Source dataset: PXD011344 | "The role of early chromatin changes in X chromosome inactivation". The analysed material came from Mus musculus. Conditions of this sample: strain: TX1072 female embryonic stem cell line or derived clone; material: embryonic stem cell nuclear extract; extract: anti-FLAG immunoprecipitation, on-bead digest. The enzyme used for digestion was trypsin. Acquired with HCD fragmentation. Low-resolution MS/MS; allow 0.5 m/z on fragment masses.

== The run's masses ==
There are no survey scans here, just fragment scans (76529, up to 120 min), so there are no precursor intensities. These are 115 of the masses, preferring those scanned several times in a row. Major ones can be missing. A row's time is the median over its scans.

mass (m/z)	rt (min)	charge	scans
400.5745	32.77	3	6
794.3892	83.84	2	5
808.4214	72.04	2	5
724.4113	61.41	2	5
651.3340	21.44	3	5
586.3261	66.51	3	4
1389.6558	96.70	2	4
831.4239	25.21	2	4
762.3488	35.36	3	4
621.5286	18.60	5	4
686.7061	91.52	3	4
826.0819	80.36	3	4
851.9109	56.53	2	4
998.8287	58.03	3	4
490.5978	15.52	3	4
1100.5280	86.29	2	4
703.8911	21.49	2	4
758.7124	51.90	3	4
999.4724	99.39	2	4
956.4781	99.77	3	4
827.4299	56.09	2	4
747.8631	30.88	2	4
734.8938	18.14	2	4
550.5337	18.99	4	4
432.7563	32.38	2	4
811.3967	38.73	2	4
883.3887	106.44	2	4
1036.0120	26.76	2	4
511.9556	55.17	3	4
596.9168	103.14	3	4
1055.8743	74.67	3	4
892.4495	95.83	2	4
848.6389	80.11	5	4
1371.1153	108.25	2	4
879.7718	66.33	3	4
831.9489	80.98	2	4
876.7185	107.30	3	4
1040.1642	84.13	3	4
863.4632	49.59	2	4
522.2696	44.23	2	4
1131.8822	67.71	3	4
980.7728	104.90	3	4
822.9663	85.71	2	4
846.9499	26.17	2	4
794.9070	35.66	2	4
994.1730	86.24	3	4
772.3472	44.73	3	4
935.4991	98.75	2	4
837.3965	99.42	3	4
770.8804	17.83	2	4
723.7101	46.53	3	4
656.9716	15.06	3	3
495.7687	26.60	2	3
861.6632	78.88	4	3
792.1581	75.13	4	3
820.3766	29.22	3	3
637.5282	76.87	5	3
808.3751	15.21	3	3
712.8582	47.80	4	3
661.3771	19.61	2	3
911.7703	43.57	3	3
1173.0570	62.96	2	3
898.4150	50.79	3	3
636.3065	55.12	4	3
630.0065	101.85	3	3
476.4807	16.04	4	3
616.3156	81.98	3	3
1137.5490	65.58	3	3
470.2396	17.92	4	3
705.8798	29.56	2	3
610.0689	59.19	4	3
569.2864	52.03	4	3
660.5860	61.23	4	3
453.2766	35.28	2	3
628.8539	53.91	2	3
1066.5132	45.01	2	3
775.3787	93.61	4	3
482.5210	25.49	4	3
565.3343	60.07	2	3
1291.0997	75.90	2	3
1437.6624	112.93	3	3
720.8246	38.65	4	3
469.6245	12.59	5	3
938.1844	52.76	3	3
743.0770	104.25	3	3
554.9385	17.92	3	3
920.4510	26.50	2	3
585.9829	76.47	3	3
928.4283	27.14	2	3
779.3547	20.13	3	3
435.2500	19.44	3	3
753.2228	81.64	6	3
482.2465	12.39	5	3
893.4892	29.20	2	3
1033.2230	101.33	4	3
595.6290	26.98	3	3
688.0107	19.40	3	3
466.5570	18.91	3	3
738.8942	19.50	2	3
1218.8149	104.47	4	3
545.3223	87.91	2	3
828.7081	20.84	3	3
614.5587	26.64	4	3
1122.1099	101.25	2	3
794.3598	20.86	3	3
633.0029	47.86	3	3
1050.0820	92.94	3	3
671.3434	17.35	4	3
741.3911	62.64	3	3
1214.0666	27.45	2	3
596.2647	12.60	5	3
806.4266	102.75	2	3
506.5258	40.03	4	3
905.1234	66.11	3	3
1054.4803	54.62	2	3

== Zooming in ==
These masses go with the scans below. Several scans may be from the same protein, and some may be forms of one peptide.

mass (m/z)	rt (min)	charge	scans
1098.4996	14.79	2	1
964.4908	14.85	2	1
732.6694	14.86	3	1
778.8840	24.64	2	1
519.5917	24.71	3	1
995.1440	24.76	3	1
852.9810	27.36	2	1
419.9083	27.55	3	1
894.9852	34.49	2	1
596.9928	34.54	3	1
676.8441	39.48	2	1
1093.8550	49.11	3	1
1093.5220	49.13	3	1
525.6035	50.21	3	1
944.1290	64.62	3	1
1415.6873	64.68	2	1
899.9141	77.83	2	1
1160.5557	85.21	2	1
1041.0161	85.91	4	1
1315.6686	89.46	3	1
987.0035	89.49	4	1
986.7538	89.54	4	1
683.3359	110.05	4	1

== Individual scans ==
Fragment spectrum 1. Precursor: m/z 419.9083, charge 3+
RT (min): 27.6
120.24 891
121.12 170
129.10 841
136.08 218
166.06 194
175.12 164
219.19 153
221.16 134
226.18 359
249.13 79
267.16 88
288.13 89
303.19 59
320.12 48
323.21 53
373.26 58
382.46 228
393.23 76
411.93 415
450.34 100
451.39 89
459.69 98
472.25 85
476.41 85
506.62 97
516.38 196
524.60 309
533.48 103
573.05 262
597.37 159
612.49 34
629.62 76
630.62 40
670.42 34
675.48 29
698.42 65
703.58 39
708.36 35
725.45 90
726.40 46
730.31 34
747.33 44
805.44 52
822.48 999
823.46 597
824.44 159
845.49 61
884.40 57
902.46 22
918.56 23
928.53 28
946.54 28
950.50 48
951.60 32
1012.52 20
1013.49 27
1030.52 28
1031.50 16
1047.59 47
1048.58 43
Peptide: LPPKPQFFQR - 0.99
Protein: DENN domain-containing protein 2C (Dennd2c, Q6P9P8)
Peak labels:
175.12: y1
303.19: y2
450.34: y3
597.37: y4
725.45: y5
822.48: y6
411.93: y6²⁺
950.50: y7
1047.59: y8
524.60: y8²⁺
573.05: y9²⁺
382.46: y9³⁺
267.16: b5²⁺
708.36: y5-NH3
805.44: y6-NH3
533.48: b5 or b9-H2O²⁺
120.24: immonium F
726.40: y5 isotope
823.46: y6 isotope
951.60: y7 isotope

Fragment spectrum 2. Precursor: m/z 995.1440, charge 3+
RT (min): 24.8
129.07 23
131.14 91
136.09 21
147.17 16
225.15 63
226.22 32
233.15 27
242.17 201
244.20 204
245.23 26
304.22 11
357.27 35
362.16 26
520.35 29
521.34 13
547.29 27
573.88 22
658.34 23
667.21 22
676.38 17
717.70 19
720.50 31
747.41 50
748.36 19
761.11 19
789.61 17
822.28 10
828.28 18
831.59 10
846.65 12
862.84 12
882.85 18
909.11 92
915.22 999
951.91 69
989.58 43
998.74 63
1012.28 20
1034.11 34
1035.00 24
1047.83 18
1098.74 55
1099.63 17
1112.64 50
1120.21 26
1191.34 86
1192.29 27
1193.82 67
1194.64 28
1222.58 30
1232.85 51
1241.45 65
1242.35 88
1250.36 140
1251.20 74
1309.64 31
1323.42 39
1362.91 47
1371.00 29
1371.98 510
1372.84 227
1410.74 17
Peptide: LQPYTGKEAPSSKGETSGNESDAEYLPK - 0.99
Protein: DENN domain-containing protein 2C (Dennd2c, Q6P9P8)
Peak labels:
244.20: y2
357.27: y3
520.35: y4
720.50: y6
1222.58: y11
1309.64: y12
998.74: y19²⁺
1034.11: y20²⁺
1098.74: y21²⁺
1191.34: y23²⁺
1323.42: y25²⁺
1371.98: y26²⁺
915.22: y26³⁺
242.17: b2
129.07: y1-H2O
225.15: b2-NH3
909.11: y26-H2O³⁺ or y26-NH3³⁺
136.09: immonium Y
521.34: y4 isotope

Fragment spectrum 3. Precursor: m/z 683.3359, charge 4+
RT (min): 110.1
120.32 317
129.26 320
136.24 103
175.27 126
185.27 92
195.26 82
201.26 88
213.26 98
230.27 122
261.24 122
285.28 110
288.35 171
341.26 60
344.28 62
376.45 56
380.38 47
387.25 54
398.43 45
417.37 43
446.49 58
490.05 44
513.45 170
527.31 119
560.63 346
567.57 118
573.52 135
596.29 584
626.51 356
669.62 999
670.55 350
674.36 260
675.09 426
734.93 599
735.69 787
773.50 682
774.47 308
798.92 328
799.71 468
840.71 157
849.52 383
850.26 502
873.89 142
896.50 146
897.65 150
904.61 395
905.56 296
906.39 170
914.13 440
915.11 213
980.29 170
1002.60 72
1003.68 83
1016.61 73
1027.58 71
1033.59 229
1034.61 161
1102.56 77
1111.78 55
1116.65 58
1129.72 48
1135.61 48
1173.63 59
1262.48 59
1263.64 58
Peptide: HFLDLFMETQMFAGFVQDRELR - 0.99
Protein: DENN domain-containing protein 2C (Dennd2c, Q6P9P8)
Peak labels:
175.27: y1
288.35: y2
417.37: y3
573.52: y4
560.63: y9²⁺
669.62: y11²⁺
734.93: y12²⁺
798.92: y13²⁺
849.52: y14²⁺
914.13: y15²⁺
285.28: b2
398.43: b3
513.45: b4
626.51: b5
773.50: b6
387.25: b6²⁺
904.61: b7
1033.59: b8
897.65: y7-H2O
1173.63: y10-NH3
840.71: y14-H2O²⁺
380.38: b3-H2O
1016.61: b8-NH3
1116.65: b9-H2O
120.32: immonium F
774.47: b6 isotope
1034.61: b8 isotope

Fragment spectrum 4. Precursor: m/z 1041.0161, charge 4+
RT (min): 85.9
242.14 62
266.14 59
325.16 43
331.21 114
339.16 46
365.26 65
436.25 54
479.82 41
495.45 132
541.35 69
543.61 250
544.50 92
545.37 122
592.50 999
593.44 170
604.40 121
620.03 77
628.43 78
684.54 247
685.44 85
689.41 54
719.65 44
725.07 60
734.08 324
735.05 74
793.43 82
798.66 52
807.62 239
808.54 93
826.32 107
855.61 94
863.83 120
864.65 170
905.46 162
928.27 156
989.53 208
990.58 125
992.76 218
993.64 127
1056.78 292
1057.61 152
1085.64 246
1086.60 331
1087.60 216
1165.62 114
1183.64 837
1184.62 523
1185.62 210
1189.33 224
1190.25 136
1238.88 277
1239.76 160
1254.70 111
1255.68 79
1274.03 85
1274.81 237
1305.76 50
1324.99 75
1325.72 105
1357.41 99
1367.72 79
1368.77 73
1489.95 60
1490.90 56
Peptide: EMVEDPQSGLPGKVFACLSVLFVATTAVSLCVSTM[Oxidation]PDFR - 0.55
Protein: Voltage-gated potassium channel regulatory subunit KCNG4 (Kcng4, Q80XM3), if the peptide is right
Peak labels:
1238.88: y23²⁺
1274.03: y24²⁺
604.40: b5
1086.60: b10
1183.64: b11
592.50: b11²⁺
1254.70: y11-NH3
1165.62: b11-H2O or b22-H2O²⁺
1087.60: b10 isotope
1255.68: y11-NH3 isotope

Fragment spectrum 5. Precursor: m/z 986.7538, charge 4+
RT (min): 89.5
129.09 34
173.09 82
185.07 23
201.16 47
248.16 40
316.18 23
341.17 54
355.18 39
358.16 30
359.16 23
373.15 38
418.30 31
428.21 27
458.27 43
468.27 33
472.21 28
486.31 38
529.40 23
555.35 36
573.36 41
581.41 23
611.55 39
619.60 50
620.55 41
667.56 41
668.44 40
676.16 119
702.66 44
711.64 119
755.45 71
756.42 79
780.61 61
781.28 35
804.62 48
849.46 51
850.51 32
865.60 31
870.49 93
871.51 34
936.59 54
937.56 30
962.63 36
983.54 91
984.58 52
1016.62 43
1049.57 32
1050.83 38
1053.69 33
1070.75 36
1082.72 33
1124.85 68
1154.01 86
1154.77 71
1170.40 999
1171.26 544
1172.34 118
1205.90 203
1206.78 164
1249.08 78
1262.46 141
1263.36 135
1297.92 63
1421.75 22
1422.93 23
Peptide: SIDGLSPDKPLNLALAPCNSTGREPDLSVLDSSYGITK - 0.99
Protein: DENN domain-containing protein 2C (Dennd2c, Q6P9P8)
Peak labels:
248.16: y2
418.30: y4
581.41: y5
755.45: y7
870.49: y8
983.54: y9
1082.72: y10
1170.40: y22²⁺
1205.90: y23²⁺
1262.46: y24²⁺
1297.92: y25²⁺
1154.01: y33³⁺
201.16: b2
316.18: b3
373.15: b4
486.31: b5
573.36: b6
1421.75: b14
711.64: b14²⁺
355.18: b4-H2O
468.27: b5-H2O
555.35: b6-H2O
173.09: a2
676.16: b13²⁺ or y19³⁺
871.51: y8 isotope
984.58: y9 isotope

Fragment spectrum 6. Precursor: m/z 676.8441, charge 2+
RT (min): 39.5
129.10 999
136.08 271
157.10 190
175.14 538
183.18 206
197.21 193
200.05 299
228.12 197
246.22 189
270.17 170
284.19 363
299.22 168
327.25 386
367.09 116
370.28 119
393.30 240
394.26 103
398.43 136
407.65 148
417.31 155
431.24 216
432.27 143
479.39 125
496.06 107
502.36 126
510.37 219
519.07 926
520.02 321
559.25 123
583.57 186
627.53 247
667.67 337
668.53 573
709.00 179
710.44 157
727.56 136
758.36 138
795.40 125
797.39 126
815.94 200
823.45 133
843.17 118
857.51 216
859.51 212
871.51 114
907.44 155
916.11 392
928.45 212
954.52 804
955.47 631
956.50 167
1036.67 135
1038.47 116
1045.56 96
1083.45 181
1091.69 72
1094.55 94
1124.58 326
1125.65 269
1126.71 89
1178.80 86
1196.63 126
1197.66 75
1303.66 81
Peptide: RLPEVYCMVSR - 0.99
Protein: DENN domain-containing protein 2C (Dennd2c, Q6P9P8)
Peak labels:
175.14: y1
857.51: y7
1083.45: y9
1196.63: y10
270.17: b2
367.09: b3
496.06: b4
1091.69: b9
157.10: y1-H2O
479.39: b4-NH3
129.10: a1
758.36: y6 or b6
667.67: p-H2O²⁺
136.08: immonium Y
1197.66: y10 isotope

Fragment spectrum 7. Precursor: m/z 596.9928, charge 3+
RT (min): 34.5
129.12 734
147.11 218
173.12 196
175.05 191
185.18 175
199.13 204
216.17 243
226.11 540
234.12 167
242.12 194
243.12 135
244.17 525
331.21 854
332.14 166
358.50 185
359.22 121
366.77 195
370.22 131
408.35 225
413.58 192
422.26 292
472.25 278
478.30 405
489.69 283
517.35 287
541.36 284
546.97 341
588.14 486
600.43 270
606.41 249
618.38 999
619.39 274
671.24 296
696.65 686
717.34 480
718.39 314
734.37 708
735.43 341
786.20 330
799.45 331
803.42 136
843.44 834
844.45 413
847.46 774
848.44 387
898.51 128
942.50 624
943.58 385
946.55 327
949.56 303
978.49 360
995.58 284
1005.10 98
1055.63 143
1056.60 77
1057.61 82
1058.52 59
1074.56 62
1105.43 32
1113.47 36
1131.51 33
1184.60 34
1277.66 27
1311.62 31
Peptide: KPAGYTPQVIQQFPSK - 0.99
Protein: DENN domain-containing protein 2C (Dennd2c, Q6P9P8)
Peak labels:
147.11: y1
234.12: y2
331.21: y3
478.30: y4
606.41: y5
734.37: y6
847.46: y7
946.55: y8
1074.56: y9
226.11: b2
517.35: b5
618.38: b6
358.50: b7²⁺
843.44: b8
422.26: b8²⁺
942.50: b9
472.25: b9²⁺
1055.63: b10
1311.62: b12
129.12: y1-H2O
216.17: y2-H2O
717.34: y6-NH3
1057.61: y9-NH3
619.39: b6 isotope
735.43: y6 isotope
844.45: b8 isotope
848.44: y7 isotope
943.58: b9 isotope
1058.52: y9-NH3 isotope

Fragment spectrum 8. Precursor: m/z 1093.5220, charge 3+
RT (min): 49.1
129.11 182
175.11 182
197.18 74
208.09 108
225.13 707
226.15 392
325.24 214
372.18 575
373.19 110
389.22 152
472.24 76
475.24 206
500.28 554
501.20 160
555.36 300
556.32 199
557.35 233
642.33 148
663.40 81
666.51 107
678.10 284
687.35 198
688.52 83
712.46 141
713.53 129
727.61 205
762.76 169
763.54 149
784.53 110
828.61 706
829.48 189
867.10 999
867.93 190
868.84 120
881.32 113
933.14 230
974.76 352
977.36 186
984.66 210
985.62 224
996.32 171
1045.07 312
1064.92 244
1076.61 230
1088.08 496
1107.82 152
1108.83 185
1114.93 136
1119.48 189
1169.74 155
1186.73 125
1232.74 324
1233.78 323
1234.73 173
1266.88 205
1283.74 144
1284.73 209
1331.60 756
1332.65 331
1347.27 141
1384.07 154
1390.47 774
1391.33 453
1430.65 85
Peptide: SHFQPDTQNLDAVAVPKVPDSESEPDTAQR - 0.99
Protein: Ribosomal RNA processing protein 1 homolog B (Rrp1b, Q91YK2)
Peak labels:
175.11: y1
475.24: y4
687.35: y6
1119.48: y10
1331.60: y12
1430.65: y13
828.61: y15²⁺
1169.74: y22²⁺
1390.47: y26²⁺
1064.92: y29³⁺
225.13: b2
372.18: b3
500.28: b4
712.46: b6
1283.74: b11
678.10: b12²⁺
727.61: b13²⁺
762.76: b14²⁺
974.76: b18²⁺
197.18: a2
472.24: a4
642.33: b11²⁺ or y18³⁺
373.19: b3 isotope
501.20: b4 isotope
688.52: y6 isotope
1332.65: y12 isotope

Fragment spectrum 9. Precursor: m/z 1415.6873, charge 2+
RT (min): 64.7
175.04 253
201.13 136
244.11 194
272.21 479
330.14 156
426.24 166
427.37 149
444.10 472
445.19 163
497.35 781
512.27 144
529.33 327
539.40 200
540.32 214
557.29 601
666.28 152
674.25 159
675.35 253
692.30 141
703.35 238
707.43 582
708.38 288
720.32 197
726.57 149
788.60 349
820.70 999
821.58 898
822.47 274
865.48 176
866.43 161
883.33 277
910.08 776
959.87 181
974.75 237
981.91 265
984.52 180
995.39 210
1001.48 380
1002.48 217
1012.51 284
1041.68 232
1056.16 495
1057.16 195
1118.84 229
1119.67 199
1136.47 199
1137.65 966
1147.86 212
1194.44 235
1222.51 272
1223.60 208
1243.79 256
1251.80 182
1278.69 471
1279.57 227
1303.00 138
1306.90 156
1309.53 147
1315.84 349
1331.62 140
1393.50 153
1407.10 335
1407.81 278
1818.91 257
Peptide: SLENIYYEPEGQECGPSINPLPKPR - 0.99
Protein: DENN domain-containing protein 2C (Dennd2c, Q6P9P8)
Peak labels:
175.04: y1
272.21: y2
497.35: y4
707.43: y6
1118.84: y10
1278.69: y12
1407.81: y13
1818.91: y17
910.08: y17²⁺
974.75: y18²⁺
1056.16: y19²⁺
1137.65: y20²⁺
1315.84: y23²⁺
201.13: b2
330.14: b3
444.10: b4
557.29: b5
720.32: b6
883.33: b7
1012.51: b8
426.24: b4-H2O
539.40: b5-H2O
540.32: b5-NH3
703.35: b6-NH3
865.48: b7-H2O
995.39: b8-NH3
529.33: a5
692.30: a6
984.52: a8
1407.10: p-H2O²⁺
445.19: b4 isotope
708.38: y6 isotope
1119.67: y10 isotope
1279.57: y12 isotope

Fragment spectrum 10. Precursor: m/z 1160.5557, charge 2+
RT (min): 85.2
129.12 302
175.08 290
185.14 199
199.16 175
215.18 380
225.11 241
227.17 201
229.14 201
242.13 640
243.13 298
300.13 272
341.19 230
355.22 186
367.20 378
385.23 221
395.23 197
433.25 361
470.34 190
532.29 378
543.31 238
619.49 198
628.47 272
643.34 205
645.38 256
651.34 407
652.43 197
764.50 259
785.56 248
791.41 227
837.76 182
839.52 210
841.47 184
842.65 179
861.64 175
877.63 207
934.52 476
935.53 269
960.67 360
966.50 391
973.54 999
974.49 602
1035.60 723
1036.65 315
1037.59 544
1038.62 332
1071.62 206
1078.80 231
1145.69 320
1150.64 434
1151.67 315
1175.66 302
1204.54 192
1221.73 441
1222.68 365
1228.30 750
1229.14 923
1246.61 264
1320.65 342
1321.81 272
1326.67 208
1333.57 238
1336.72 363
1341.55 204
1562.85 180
Peptide: GVFEVIVDQSACVPQESVEER - 0.90
Protein: Ribosomal RNA processing protein 1 homolog B (Rrp1b, Q91YK2)
Peak labels:
175.08: y1
619.49: y5
973.54: y8
1175.66: y10
1246.61: y11
1333.57: y12
645.38: b6
1145.69: b11
841.47: b8-H2O
129.12: a2
433.25: y3 or b4
532.29: y4 or b5
974.49: y8 isotope

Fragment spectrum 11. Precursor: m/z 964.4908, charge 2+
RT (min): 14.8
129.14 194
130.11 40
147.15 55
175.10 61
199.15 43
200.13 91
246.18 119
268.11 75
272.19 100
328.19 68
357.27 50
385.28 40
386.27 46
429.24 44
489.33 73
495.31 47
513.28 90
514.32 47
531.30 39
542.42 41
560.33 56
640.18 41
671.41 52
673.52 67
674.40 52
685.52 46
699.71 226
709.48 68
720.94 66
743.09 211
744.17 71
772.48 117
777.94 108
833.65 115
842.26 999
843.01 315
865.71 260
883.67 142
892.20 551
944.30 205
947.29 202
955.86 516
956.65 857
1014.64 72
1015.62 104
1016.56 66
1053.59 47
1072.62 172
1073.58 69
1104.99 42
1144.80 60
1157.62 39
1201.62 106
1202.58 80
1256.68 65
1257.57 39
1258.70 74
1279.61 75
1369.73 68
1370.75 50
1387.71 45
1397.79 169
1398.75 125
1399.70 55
Peptide: SGTPTSPVEGKDGQTTLPR - 0.99
Protein: Ribosomal RNA processing protein 1 homolog B (Rrp1b, Q91YK2)
Peak labels:
175.10: y1
272.19: y2
385.28: y3
772.48: y7
1015.62: y9
1072.62: y10
1201.62: y11
1397.79: y13
699.71: y13²⁺
743.09: y14²⁺
842.26: y16²⁺
892.20: y17²⁺
246.18: b3
531.30: b6
671.41: b14²⁺
883.67: y17-H2O²⁺
513.28: b6-H2O
709.48: b8-H2O
955.86: p-H2O²⁺
1016.56: y9 isotope
1073.58: y10 isotope
1202.58: y11 isotope
1398.75: y13 isotope

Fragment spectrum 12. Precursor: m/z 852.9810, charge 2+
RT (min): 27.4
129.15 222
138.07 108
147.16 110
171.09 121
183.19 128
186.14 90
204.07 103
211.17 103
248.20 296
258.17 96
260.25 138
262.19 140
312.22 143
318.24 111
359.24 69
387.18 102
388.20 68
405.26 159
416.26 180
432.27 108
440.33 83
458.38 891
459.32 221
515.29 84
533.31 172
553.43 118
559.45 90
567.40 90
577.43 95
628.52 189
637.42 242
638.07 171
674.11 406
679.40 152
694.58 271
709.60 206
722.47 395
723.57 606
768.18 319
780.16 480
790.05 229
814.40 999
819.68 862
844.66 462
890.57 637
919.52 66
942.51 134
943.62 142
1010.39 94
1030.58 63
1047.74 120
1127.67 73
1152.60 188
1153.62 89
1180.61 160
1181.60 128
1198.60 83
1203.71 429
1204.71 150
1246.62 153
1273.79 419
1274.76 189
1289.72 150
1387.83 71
Peptide: VAFNPEQRPLHGVLK - 0.99
Protein: Ribosomal RNA processing protein 1 homolog B (Rrp1b, Q91YK2)
Peak labels:
147.16: y1
260.25: y2
359.24: y3
416.26: y4
553.43: y5
919.52: y8
1047.74: y9
1273.79: y11
637.42: y11²⁺
1387.83: y12
694.58: y12²⁺
768.18: y13²⁺
171.09: b2
318.24: b3
432.27: b4
942.51: b8
1152.60: b10
1289.72: b11
674.11: b12²⁺
723.57: b13²⁺
780.16: b14²⁺
129.15: y1-H2O
1030.58: y9-NH3
1153.62: b10 isotope
1274.76: y11 isotope

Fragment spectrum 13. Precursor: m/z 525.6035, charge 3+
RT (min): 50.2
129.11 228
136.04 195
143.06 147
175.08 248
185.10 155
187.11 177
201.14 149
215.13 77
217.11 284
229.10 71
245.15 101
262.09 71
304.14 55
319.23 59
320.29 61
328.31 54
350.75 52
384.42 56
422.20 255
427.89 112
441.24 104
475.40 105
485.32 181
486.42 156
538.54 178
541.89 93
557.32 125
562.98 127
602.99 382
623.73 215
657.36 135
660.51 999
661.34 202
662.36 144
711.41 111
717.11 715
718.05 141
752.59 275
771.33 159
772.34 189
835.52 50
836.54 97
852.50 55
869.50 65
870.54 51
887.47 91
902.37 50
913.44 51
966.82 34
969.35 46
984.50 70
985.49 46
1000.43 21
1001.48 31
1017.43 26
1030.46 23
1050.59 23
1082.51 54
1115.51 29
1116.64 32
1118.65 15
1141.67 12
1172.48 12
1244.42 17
Peptide: AALDECLRDGVIGSR - 0.99
Protein: Ribosomal RNA processing protein 1 homolog B (Rrp1b, Q91YK2)
Peak labels:
175.08: y1
262.09: y2
319.23: y3
538.54: y10²⁺
602.99: y11²⁺
660.51: y12²⁺
717.11: y13²⁺
752.59: y14²⁺
143.06: b2
657.36: b13²⁺
245.15: y2-NH3
427.89: b8-H2O²⁺
969.35: b9-H2O
485.32: b9-H2O²⁺

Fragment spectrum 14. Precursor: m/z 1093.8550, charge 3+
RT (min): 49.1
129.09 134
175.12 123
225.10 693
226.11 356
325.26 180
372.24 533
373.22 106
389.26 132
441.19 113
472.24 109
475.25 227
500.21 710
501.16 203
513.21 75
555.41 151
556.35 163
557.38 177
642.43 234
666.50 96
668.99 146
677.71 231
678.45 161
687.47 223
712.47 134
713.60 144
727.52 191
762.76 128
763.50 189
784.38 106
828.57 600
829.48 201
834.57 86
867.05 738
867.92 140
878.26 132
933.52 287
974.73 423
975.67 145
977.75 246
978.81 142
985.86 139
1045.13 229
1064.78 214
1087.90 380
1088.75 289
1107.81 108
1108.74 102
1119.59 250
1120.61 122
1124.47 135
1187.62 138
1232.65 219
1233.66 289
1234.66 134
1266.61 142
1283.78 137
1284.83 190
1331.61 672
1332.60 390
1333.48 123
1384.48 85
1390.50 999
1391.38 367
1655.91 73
Peptide: SHFQPDTQNLDAVAVPKVPDSESEPDTAQR picked at isotope +1 - 0.70
Protein: Ribosomal RNA processing protein 1 homolog B (Rrp1b, Q91YK2), if the peptide is right
Peak labels:
175.12: y1
475.25: y4
687.47: y6
1119.59: y10
1331.61: y12
666.50: y12²⁺
1655.91: y15
828.57: y15²⁺
878.26: y16²⁺
1233.66: y23²⁺
1390.50: y26²⁺
1064.78: y29³⁺
225.10: b2
372.24: b3
500.21: b4
712.47: b6
727.52: b13²⁺
974.73: b18²⁺
1124.47: b21²⁺
1266.61: b11-NH3
472.24: a4
642.43: b11²⁺ or y18³⁺
1087.90: p-H2O³⁺
373.22: b3 isotope
501.16: b4 isotope
1120.61: y10 isotope
1332.60: y12 isotope

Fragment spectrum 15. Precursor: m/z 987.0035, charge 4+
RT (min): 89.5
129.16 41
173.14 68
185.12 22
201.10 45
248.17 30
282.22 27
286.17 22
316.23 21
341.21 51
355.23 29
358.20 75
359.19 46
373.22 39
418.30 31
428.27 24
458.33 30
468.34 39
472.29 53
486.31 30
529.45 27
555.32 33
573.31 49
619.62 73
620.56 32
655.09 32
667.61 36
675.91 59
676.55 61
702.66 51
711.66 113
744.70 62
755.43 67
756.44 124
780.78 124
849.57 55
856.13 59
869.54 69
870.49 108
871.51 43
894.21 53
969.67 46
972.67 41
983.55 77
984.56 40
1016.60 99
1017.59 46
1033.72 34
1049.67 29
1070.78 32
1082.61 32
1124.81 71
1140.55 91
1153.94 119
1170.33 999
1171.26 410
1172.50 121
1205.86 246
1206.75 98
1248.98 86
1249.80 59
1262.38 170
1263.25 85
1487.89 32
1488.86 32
Peptide: SIDGLSPDKPLNLALAPCNSTGREPDLSVLDSSYGITK picked at isotope +1 - 0.30; SIDGLSPDKPLNLALAPCN[Deamidated]STGREPDLSVLDSSYGITK - 0.05
Protein: DENN domain-containing protein 2C (Dennd2c, Q6P9P8), if the peptide is right
Peak labels, taking the likeliest candidate:
248.17: y2
418.30: y4
755.43: y7
870.49: y8
983.55: y9
1082.61: y10
969.67: y18²⁺
1170.33: y22²⁺
780.78: y22³⁺
1205.86: y23²⁺
1262.38: y24²⁺
1153.94: y33³⁺
1248.98: y36³⁺
201.10: b2
316.23: b3
373.22: b4
486.31: b5
573.31: b6
711.66: b14²⁺
129.16: y1-H2O
355.23: b4-H2O
468.34: b5-H2O
555.32: b6-H2O
173.14: a2
458.33: a5
871.51: y8 isotope
984.56: y9 isotope

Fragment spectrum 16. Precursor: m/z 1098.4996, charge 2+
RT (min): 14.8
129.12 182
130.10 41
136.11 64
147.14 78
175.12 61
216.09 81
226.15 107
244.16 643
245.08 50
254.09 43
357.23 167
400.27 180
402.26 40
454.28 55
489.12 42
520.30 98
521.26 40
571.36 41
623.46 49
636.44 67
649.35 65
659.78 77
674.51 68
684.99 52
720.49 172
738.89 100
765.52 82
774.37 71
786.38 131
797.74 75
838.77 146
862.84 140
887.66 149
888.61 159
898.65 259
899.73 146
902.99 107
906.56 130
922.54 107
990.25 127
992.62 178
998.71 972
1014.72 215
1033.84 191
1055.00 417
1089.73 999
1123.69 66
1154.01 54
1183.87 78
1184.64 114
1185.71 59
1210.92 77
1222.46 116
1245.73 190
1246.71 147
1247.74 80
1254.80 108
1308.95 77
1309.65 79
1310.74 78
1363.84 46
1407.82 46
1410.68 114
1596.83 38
Relative to scan 2, this peptide measures about 787.43 Da lighter. The peaks in common include that scan's y2, y3, y4, y6, y11, y12 and y19²⁺.
Peptide: EAPSSKGETSGNESDAEYLPK - 0.99
Protein: DENN domain-containing protein 2C (Dennd2c, Q6P9P8)
Peak labels:
147.14: y1
244.16: y2
357.23: y3
520.30: y4
649.35: y5
720.49: y6
922.54: y8
1222.46: y11
1309.65: y12
1410.68: y13
1596.83: y15
862.84: y16²⁺
906.56: y17²⁺
998.71: y19²⁺
786.38: b8
738.89: b15²⁺
774.37: b16²⁺
838.77: b17²⁺
129.12: y1-H2O
226.15: y2-H2O
454.28: b5-H2O
1089.73: p-H2O²⁺
136.11: immonium Y
521.26: y4 isotope
1310.74: y12 isotope

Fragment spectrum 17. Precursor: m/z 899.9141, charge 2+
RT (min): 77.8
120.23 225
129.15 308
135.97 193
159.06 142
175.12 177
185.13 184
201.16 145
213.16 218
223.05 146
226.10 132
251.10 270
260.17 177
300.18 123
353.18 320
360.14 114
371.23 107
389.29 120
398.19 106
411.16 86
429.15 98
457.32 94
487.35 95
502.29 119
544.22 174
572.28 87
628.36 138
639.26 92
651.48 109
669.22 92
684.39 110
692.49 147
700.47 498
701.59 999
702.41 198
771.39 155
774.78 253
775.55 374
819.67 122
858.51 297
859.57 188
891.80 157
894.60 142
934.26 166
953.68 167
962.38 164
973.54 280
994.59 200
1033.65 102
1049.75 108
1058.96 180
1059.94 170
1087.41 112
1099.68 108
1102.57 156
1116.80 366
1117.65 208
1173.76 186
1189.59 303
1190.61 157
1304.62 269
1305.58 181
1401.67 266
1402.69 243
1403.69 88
Peptide: FCFPDSEDSAPTLELK - 0.99
Protein: DENN domain-containing protein 2C (Dennd2c, Q6P9P8)
Peak labels:
260.17: y2
389.29: y3
502.29: y4
700.47: y6
771.39: y7
858.51: y8
973.54: y9
487.35: y9²⁺
1102.57: y10
1189.59: y11
1304.62: y12
1401.67: y13
701.59: y13²⁺
251.10: b2
398.19: b3
129.15: y1-H2O
371.23: y3-H2O
223.05: a2
669.22: a6
859.57: y8 isotope
1190.61: y11 isotope
1305.58: y12 isotope
1402.69: y13 isotope

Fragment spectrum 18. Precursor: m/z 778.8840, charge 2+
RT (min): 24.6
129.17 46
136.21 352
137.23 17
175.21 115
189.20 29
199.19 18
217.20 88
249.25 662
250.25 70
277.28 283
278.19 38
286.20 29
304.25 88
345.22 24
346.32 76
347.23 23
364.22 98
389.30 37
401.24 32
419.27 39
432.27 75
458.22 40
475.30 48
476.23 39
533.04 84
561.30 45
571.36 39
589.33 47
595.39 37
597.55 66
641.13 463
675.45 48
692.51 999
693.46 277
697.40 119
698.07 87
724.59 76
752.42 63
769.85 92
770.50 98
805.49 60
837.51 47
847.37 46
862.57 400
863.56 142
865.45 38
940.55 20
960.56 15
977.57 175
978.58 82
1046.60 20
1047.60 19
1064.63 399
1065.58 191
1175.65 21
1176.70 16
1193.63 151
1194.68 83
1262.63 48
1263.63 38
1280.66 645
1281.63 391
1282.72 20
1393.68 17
Peptide: YLSESDGIPYKER - 0.99
Protein: DENN domain-containing protein 2C (Dennd2c, Q6P9P8)
Peak labels:
175.21: y1
304.25: y2
432.27: y3
595.39: y4
692.51: y5
805.49: y6
862.57: y7
977.57: y8
1064.63: y9
533.04: y9²⁺
1193.63: y10
597.55: y10²⁺
1280.66: y11
641.13: y11²⁺
697.40: y12²⁺
277.28: b2
364.22: b3
752.42: b7
865.45: b8
286.20: y2-H2O
675.45: y5-NH3
960.56: y8-NH3
1046.60: y9-H2O
1175.65: y10-H2O
1262.63: y11-H2O
346.32: b3-H2O
475.30: b4-H2O
847.37: b8-H2O
249.25: a2
837.51: a8
769.85: p-H2O²⁺
693.46: y5 isotope
863.56: y7 isotope
978.58: y8 isotope
1065.58: y9 isotope
1194.68: y10 isotope
1281.63: y11 isotope

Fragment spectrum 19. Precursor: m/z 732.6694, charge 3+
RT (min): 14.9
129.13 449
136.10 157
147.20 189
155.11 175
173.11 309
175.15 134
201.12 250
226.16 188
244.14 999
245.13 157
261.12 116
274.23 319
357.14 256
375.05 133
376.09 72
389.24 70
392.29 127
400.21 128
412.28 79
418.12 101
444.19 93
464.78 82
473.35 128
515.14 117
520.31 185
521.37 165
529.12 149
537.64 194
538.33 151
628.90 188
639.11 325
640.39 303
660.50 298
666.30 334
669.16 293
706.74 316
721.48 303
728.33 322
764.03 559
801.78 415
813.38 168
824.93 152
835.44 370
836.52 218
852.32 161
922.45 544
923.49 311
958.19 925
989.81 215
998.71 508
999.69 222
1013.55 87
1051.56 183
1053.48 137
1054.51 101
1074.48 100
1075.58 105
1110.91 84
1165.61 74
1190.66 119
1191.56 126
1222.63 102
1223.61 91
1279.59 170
Same neutral mass as scan 16, in a different charge state and at about the same time. The peaks in common include that scan's y1, y2, y4, y8, y11 and y19²⁺.
Peptide: EAPSSKGETSGNESDAEYLPK - 0.99
Protein: DENN domain-containing protein 2C (Dennd2c, Q6P9P8)
Peak labels:
147.20: y1
244.14: y2
520.31: y4
835.44: y7
922.45: y8
1051.56: y9
1165.61: y10
1222.63: y11
998.71: y19²⁺
666.30: y19³⁺
201.12: b2
129.13: y1-H2O
226.16: y2-H2O
628.90: b13-H2O²⁺
173.11: a2
357.14: a4 or y3
444.19: b9²⁺ or a5
136.10: immonium Y
836.52: y7 isotope
923.49: y8 isotope
1223.61: y11 isotope

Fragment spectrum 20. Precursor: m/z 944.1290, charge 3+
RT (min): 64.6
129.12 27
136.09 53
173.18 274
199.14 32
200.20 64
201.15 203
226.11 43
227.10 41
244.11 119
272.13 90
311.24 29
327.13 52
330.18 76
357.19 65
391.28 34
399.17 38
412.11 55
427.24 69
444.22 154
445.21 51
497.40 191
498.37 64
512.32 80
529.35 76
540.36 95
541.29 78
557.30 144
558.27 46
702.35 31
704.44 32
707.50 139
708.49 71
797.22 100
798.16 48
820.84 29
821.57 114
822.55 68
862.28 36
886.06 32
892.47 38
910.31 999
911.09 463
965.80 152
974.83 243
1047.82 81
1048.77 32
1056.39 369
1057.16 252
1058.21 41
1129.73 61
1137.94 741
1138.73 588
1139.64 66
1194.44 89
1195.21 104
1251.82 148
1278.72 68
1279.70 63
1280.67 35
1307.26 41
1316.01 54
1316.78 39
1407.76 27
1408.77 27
Same neutral mass as scan 9, in a different charge state and at about the same time. Shared peaks include that scan's y4, y6, y12, y13, y17²⁺, y18²⁺, y19²⁺ and y20²⁺.
Peptide: SLENIYYEPEGQECGPSINPLPKPR - 0.99
Protein: DENN domain-containing protein 2C (Dennd2c, Q6P9P8)
Peak labels:
272.13: y2
497.40: y4
707.50: y6
821.57: y7
1278.72: y12
1407.76: y13
797.22: y15²⁺
910.31: y17²⁺
974.83: y18²⁺
1056.39: y19²⁺
1137.94: y20²⁺
1194.44: y21²⁺
201.15: b2
330.18: b3
444.22: b4
557.30: b5
540.36: b5-NH3
702.35: b6-H2O
173.18: a2
529.35: a5
136.09: immonium Y
445.21: b4 isotope
498.37: y4 isotope
558.27: b5 isotope
708.49: y6 isotope
822.55: y7 isotope
1279.70: y12 isotope
1408.77: y13 isotope

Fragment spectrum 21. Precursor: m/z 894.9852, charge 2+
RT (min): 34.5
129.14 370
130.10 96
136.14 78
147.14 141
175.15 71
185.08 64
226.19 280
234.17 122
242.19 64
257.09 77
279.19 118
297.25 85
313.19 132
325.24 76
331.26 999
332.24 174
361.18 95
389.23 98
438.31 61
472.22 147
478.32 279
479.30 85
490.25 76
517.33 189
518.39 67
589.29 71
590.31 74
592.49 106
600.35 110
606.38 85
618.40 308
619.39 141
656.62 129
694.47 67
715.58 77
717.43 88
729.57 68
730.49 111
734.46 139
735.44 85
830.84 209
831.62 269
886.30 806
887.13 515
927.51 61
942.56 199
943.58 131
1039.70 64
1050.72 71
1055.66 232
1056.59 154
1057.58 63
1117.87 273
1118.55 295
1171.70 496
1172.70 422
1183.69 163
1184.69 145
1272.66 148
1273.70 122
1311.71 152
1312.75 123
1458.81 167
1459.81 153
The same neutral mass as scan 7, in a different charge state and at about the same time. Recurring here: scan 7's b10, b12, y1, y2, y3, y4, y5 and y6.
Peptide: KPAGYTPQVIQQFPSK - 0.99
Protein: DENN domain-containing protein 2C (Dennd2c, Q6P9P8)
Peak labels:
147.14: y1
234.17: y2
331.26: y3
478.32: y4
606.38: y5
734.46: y6
1171.70: y10
1272.66: y11
226.19: b2
297.25: b3
517.33: b5
618.40: b6
715.58: b7
942.56: b9
1055.66: b10
1183.69: b11
592.49: b11²⁺
1311.71: b12
656.62: b12²⁺
1458.81: b13
129.14: y1-H2O
313.19: y3-H2O
589.29: y5-NH3
717.43: y6-NH3
279.19: b3-H2O
600.35: b6-H2O
590.31: a6
886.30: p-H2O²⁺
136.14: immonium Y
479.30: y4 isotope
518.39: b5 isotope
619.39: b6 isotope
735.44: y6 isotope
943.58: b9 isotope
1172.70: y10 isotope
1184.69: b11 isotope
1273.70: y11 isotope
1312.75: b12 isotope
1459.81: b13 isotope

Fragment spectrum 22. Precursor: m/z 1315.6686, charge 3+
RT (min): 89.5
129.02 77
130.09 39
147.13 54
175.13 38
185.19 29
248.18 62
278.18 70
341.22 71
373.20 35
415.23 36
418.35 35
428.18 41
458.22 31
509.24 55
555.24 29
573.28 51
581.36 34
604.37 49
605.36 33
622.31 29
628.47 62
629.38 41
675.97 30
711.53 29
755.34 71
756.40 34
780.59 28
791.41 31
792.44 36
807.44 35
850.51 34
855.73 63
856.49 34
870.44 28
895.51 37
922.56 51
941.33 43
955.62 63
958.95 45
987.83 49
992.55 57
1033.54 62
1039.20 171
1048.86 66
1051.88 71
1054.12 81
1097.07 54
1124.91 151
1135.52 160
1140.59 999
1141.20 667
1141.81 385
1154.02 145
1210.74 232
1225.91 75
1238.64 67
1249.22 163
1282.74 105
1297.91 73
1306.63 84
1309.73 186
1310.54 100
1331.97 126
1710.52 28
Peptide: SIDGLSPDKPLNLALAPCNSTGREPDLSVLDSSYGITK picked at isotope +1 - 0.30; SIDGLSPDKPLN[Deamidated]LALAPCNSTGREPDLSVLDSSYGITK - 0.30; SIDGLSPDKPLNLALAPCN[Deamidated]STGREPDLSVLDSSYGITK - 0.15
Protein: DENN domain-containing protein 2C (Dennd2c, Q6P9P8), if the peptide is right
Peak labels, taking the likeliest candidate:
147.13: y1
248.18: y2
418.35: y4
581.36: y5
755.34: y7
870.44: y8
1282.74: y12
780.59: y22³⁺
1297.91: y25²⁺
941.33: y27³⁺
1054.12: y30³⁺
1124.91: y32³⁺
1154.02: y33³⁺
1210.74: y35³⁺
373.20: b4
573.28: b6
711.53: b14²⁺
1225.91: b24²⁺
1331.97: b26²⁺
129.02: y1-H2O
555.24: b6-H2O
895.51: b9-H2O
992.55: b10-H2O
458.22: a5
1309.73: p-H2O³⁺
756.40: y7 isotope

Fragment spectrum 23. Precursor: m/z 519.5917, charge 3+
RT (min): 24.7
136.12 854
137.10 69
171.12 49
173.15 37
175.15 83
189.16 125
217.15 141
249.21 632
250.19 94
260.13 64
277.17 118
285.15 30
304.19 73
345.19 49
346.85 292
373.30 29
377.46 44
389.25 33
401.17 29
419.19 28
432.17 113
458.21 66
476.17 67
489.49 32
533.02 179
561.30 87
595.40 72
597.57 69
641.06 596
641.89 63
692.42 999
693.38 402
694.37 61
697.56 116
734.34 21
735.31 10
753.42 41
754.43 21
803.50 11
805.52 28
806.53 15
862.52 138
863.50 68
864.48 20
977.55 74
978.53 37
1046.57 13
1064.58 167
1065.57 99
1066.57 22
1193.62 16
The same neutral mass as scan 18, at another charge and at about the same time. Recurring here: scan 18's y7, y8, y9, y9²⁺, y10, y10²⁺, y11²⁺ and y12²⁺.
Peptide: YLSESDGIPYKER - 0.99
Protein: DENN domain-containing protein 2C (Dennd2c, Q6P9P8)
Peak labels:
175.15: y1
304.19: y2
595.40: y4
692.42: y5
346.85: y5²⁺
805.52: y6
862.52: y7
977.55: y8
489.49: y8²⁺
1064.58: y9
533.02: y9²⁺
1193.62: y10
597.57: y10²⁺
641.06: y11²⁺
697.56: y12²⁺
277.17: b2
734.34: b7-H2O
249.21: a2
432.17: y3 or y7²⁺
136.12: immonium Y
693.38: y5 isotope
735.31: b7-H2O isotope
806.53: y6 isotope
863.50: y7 isotope
978.53: y8 isotope
1065.57: y9 isotope

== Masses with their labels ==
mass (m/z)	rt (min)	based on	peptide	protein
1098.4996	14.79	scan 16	EAPSSKGETSGNESDAEYLPK	Dennd2c
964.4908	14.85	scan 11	SGTPTSPVEGKDGQTTLPR	Rrp1b
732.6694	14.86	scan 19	EAPSSKGETSGNESDAEYLPK	Dennd2c
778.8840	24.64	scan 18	YLSESDGIPYKER	Dennd2c
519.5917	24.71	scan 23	YLSESDGIPYKER	Dennd2c
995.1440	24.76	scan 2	LQPYTGKEAPSSKGETSGNESDAEYLPK	Dennd2c
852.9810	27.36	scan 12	VAFNPEQRPLHGVLK	Rrp1b
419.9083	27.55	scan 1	LPPKPQFFQR	Dennd2c
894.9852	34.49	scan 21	KPAGYTPQVIQQFPSK	Dennd2c
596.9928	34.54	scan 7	KPAGYTPQVIQQFPSK	Dennd2c
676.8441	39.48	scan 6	RLPEVYCMVSR	Dennd2c
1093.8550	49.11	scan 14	SHFQPDTQNLDAVAVPKVPDSESEPDTAQR picked at isotope +1 (uncertain)	Rrp1b, if the peptide is right
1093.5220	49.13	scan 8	SHFQPDTQNLDAVAVPKVPDSESEPDTAQR	Rrp1b
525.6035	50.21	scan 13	AALDECLRDGVIGSR	Rrp1b
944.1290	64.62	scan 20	SLENIYYEPEGQECGPSINPLPKPR	Dennd2c
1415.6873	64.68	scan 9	SLENIYYEPEGQECGPSINPLPKPR	Dennd2c
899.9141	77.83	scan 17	FCFPDSEDSAPTLELK	Dennd2c
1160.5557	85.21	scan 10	GVFEVIVDQSACVPQESVEER	Rrp1b
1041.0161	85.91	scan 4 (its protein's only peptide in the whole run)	EMVEDPQSGLPGKVFACLSVLFVATTAVSLCVSTM[Oxidation]PDFR (uncertain)	Kcng4, if the peptide is right (rests on one peptide)
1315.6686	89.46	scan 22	SIDGLSPDKPLNLALAPCNSTGREPDLSVLDSSYGITK picked at isotope +1 (only a guess)	Dennd2c, if the peptide is right
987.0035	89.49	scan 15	SIDGLSPDKPLNLALAPCNSTGREPDLSVLDSSYGITK picked at isotope +1 (only a guess)	Dennd2c, if the peptide is right
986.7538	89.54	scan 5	SIDGLSPDKPLNLALAPCNSTGREPDLSVLDSSYGITK	Dennd2c
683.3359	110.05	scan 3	HFLDLFMETQMFAGFVQDRELR	Dennd2c

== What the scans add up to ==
- Scans 1, 2, 3, 5, 6, 7, 9, 16, 17, 18, 19, 20, 21 and 23: 10 peptides of DENN domain-containing protein 2C (Dennd2c, Q6P9P8). These scans cover residues 142-204, 209-221, 341-350, 417-444, 490-505, 526-541, 572-582 and 849-870 of its 914 residues. Scans 15 and 22 may belong here too.
- Scans 8, 10, 11, 12 and 13: 5 peptides of Ribosomal RNA processing protein 1 homolog B (Rrp1b, Q91YK2). These scans cover residues 215-235, 260-274, 385-414, 523-541 and 679-693 of its 724 residues. Scan 14 may belong here too.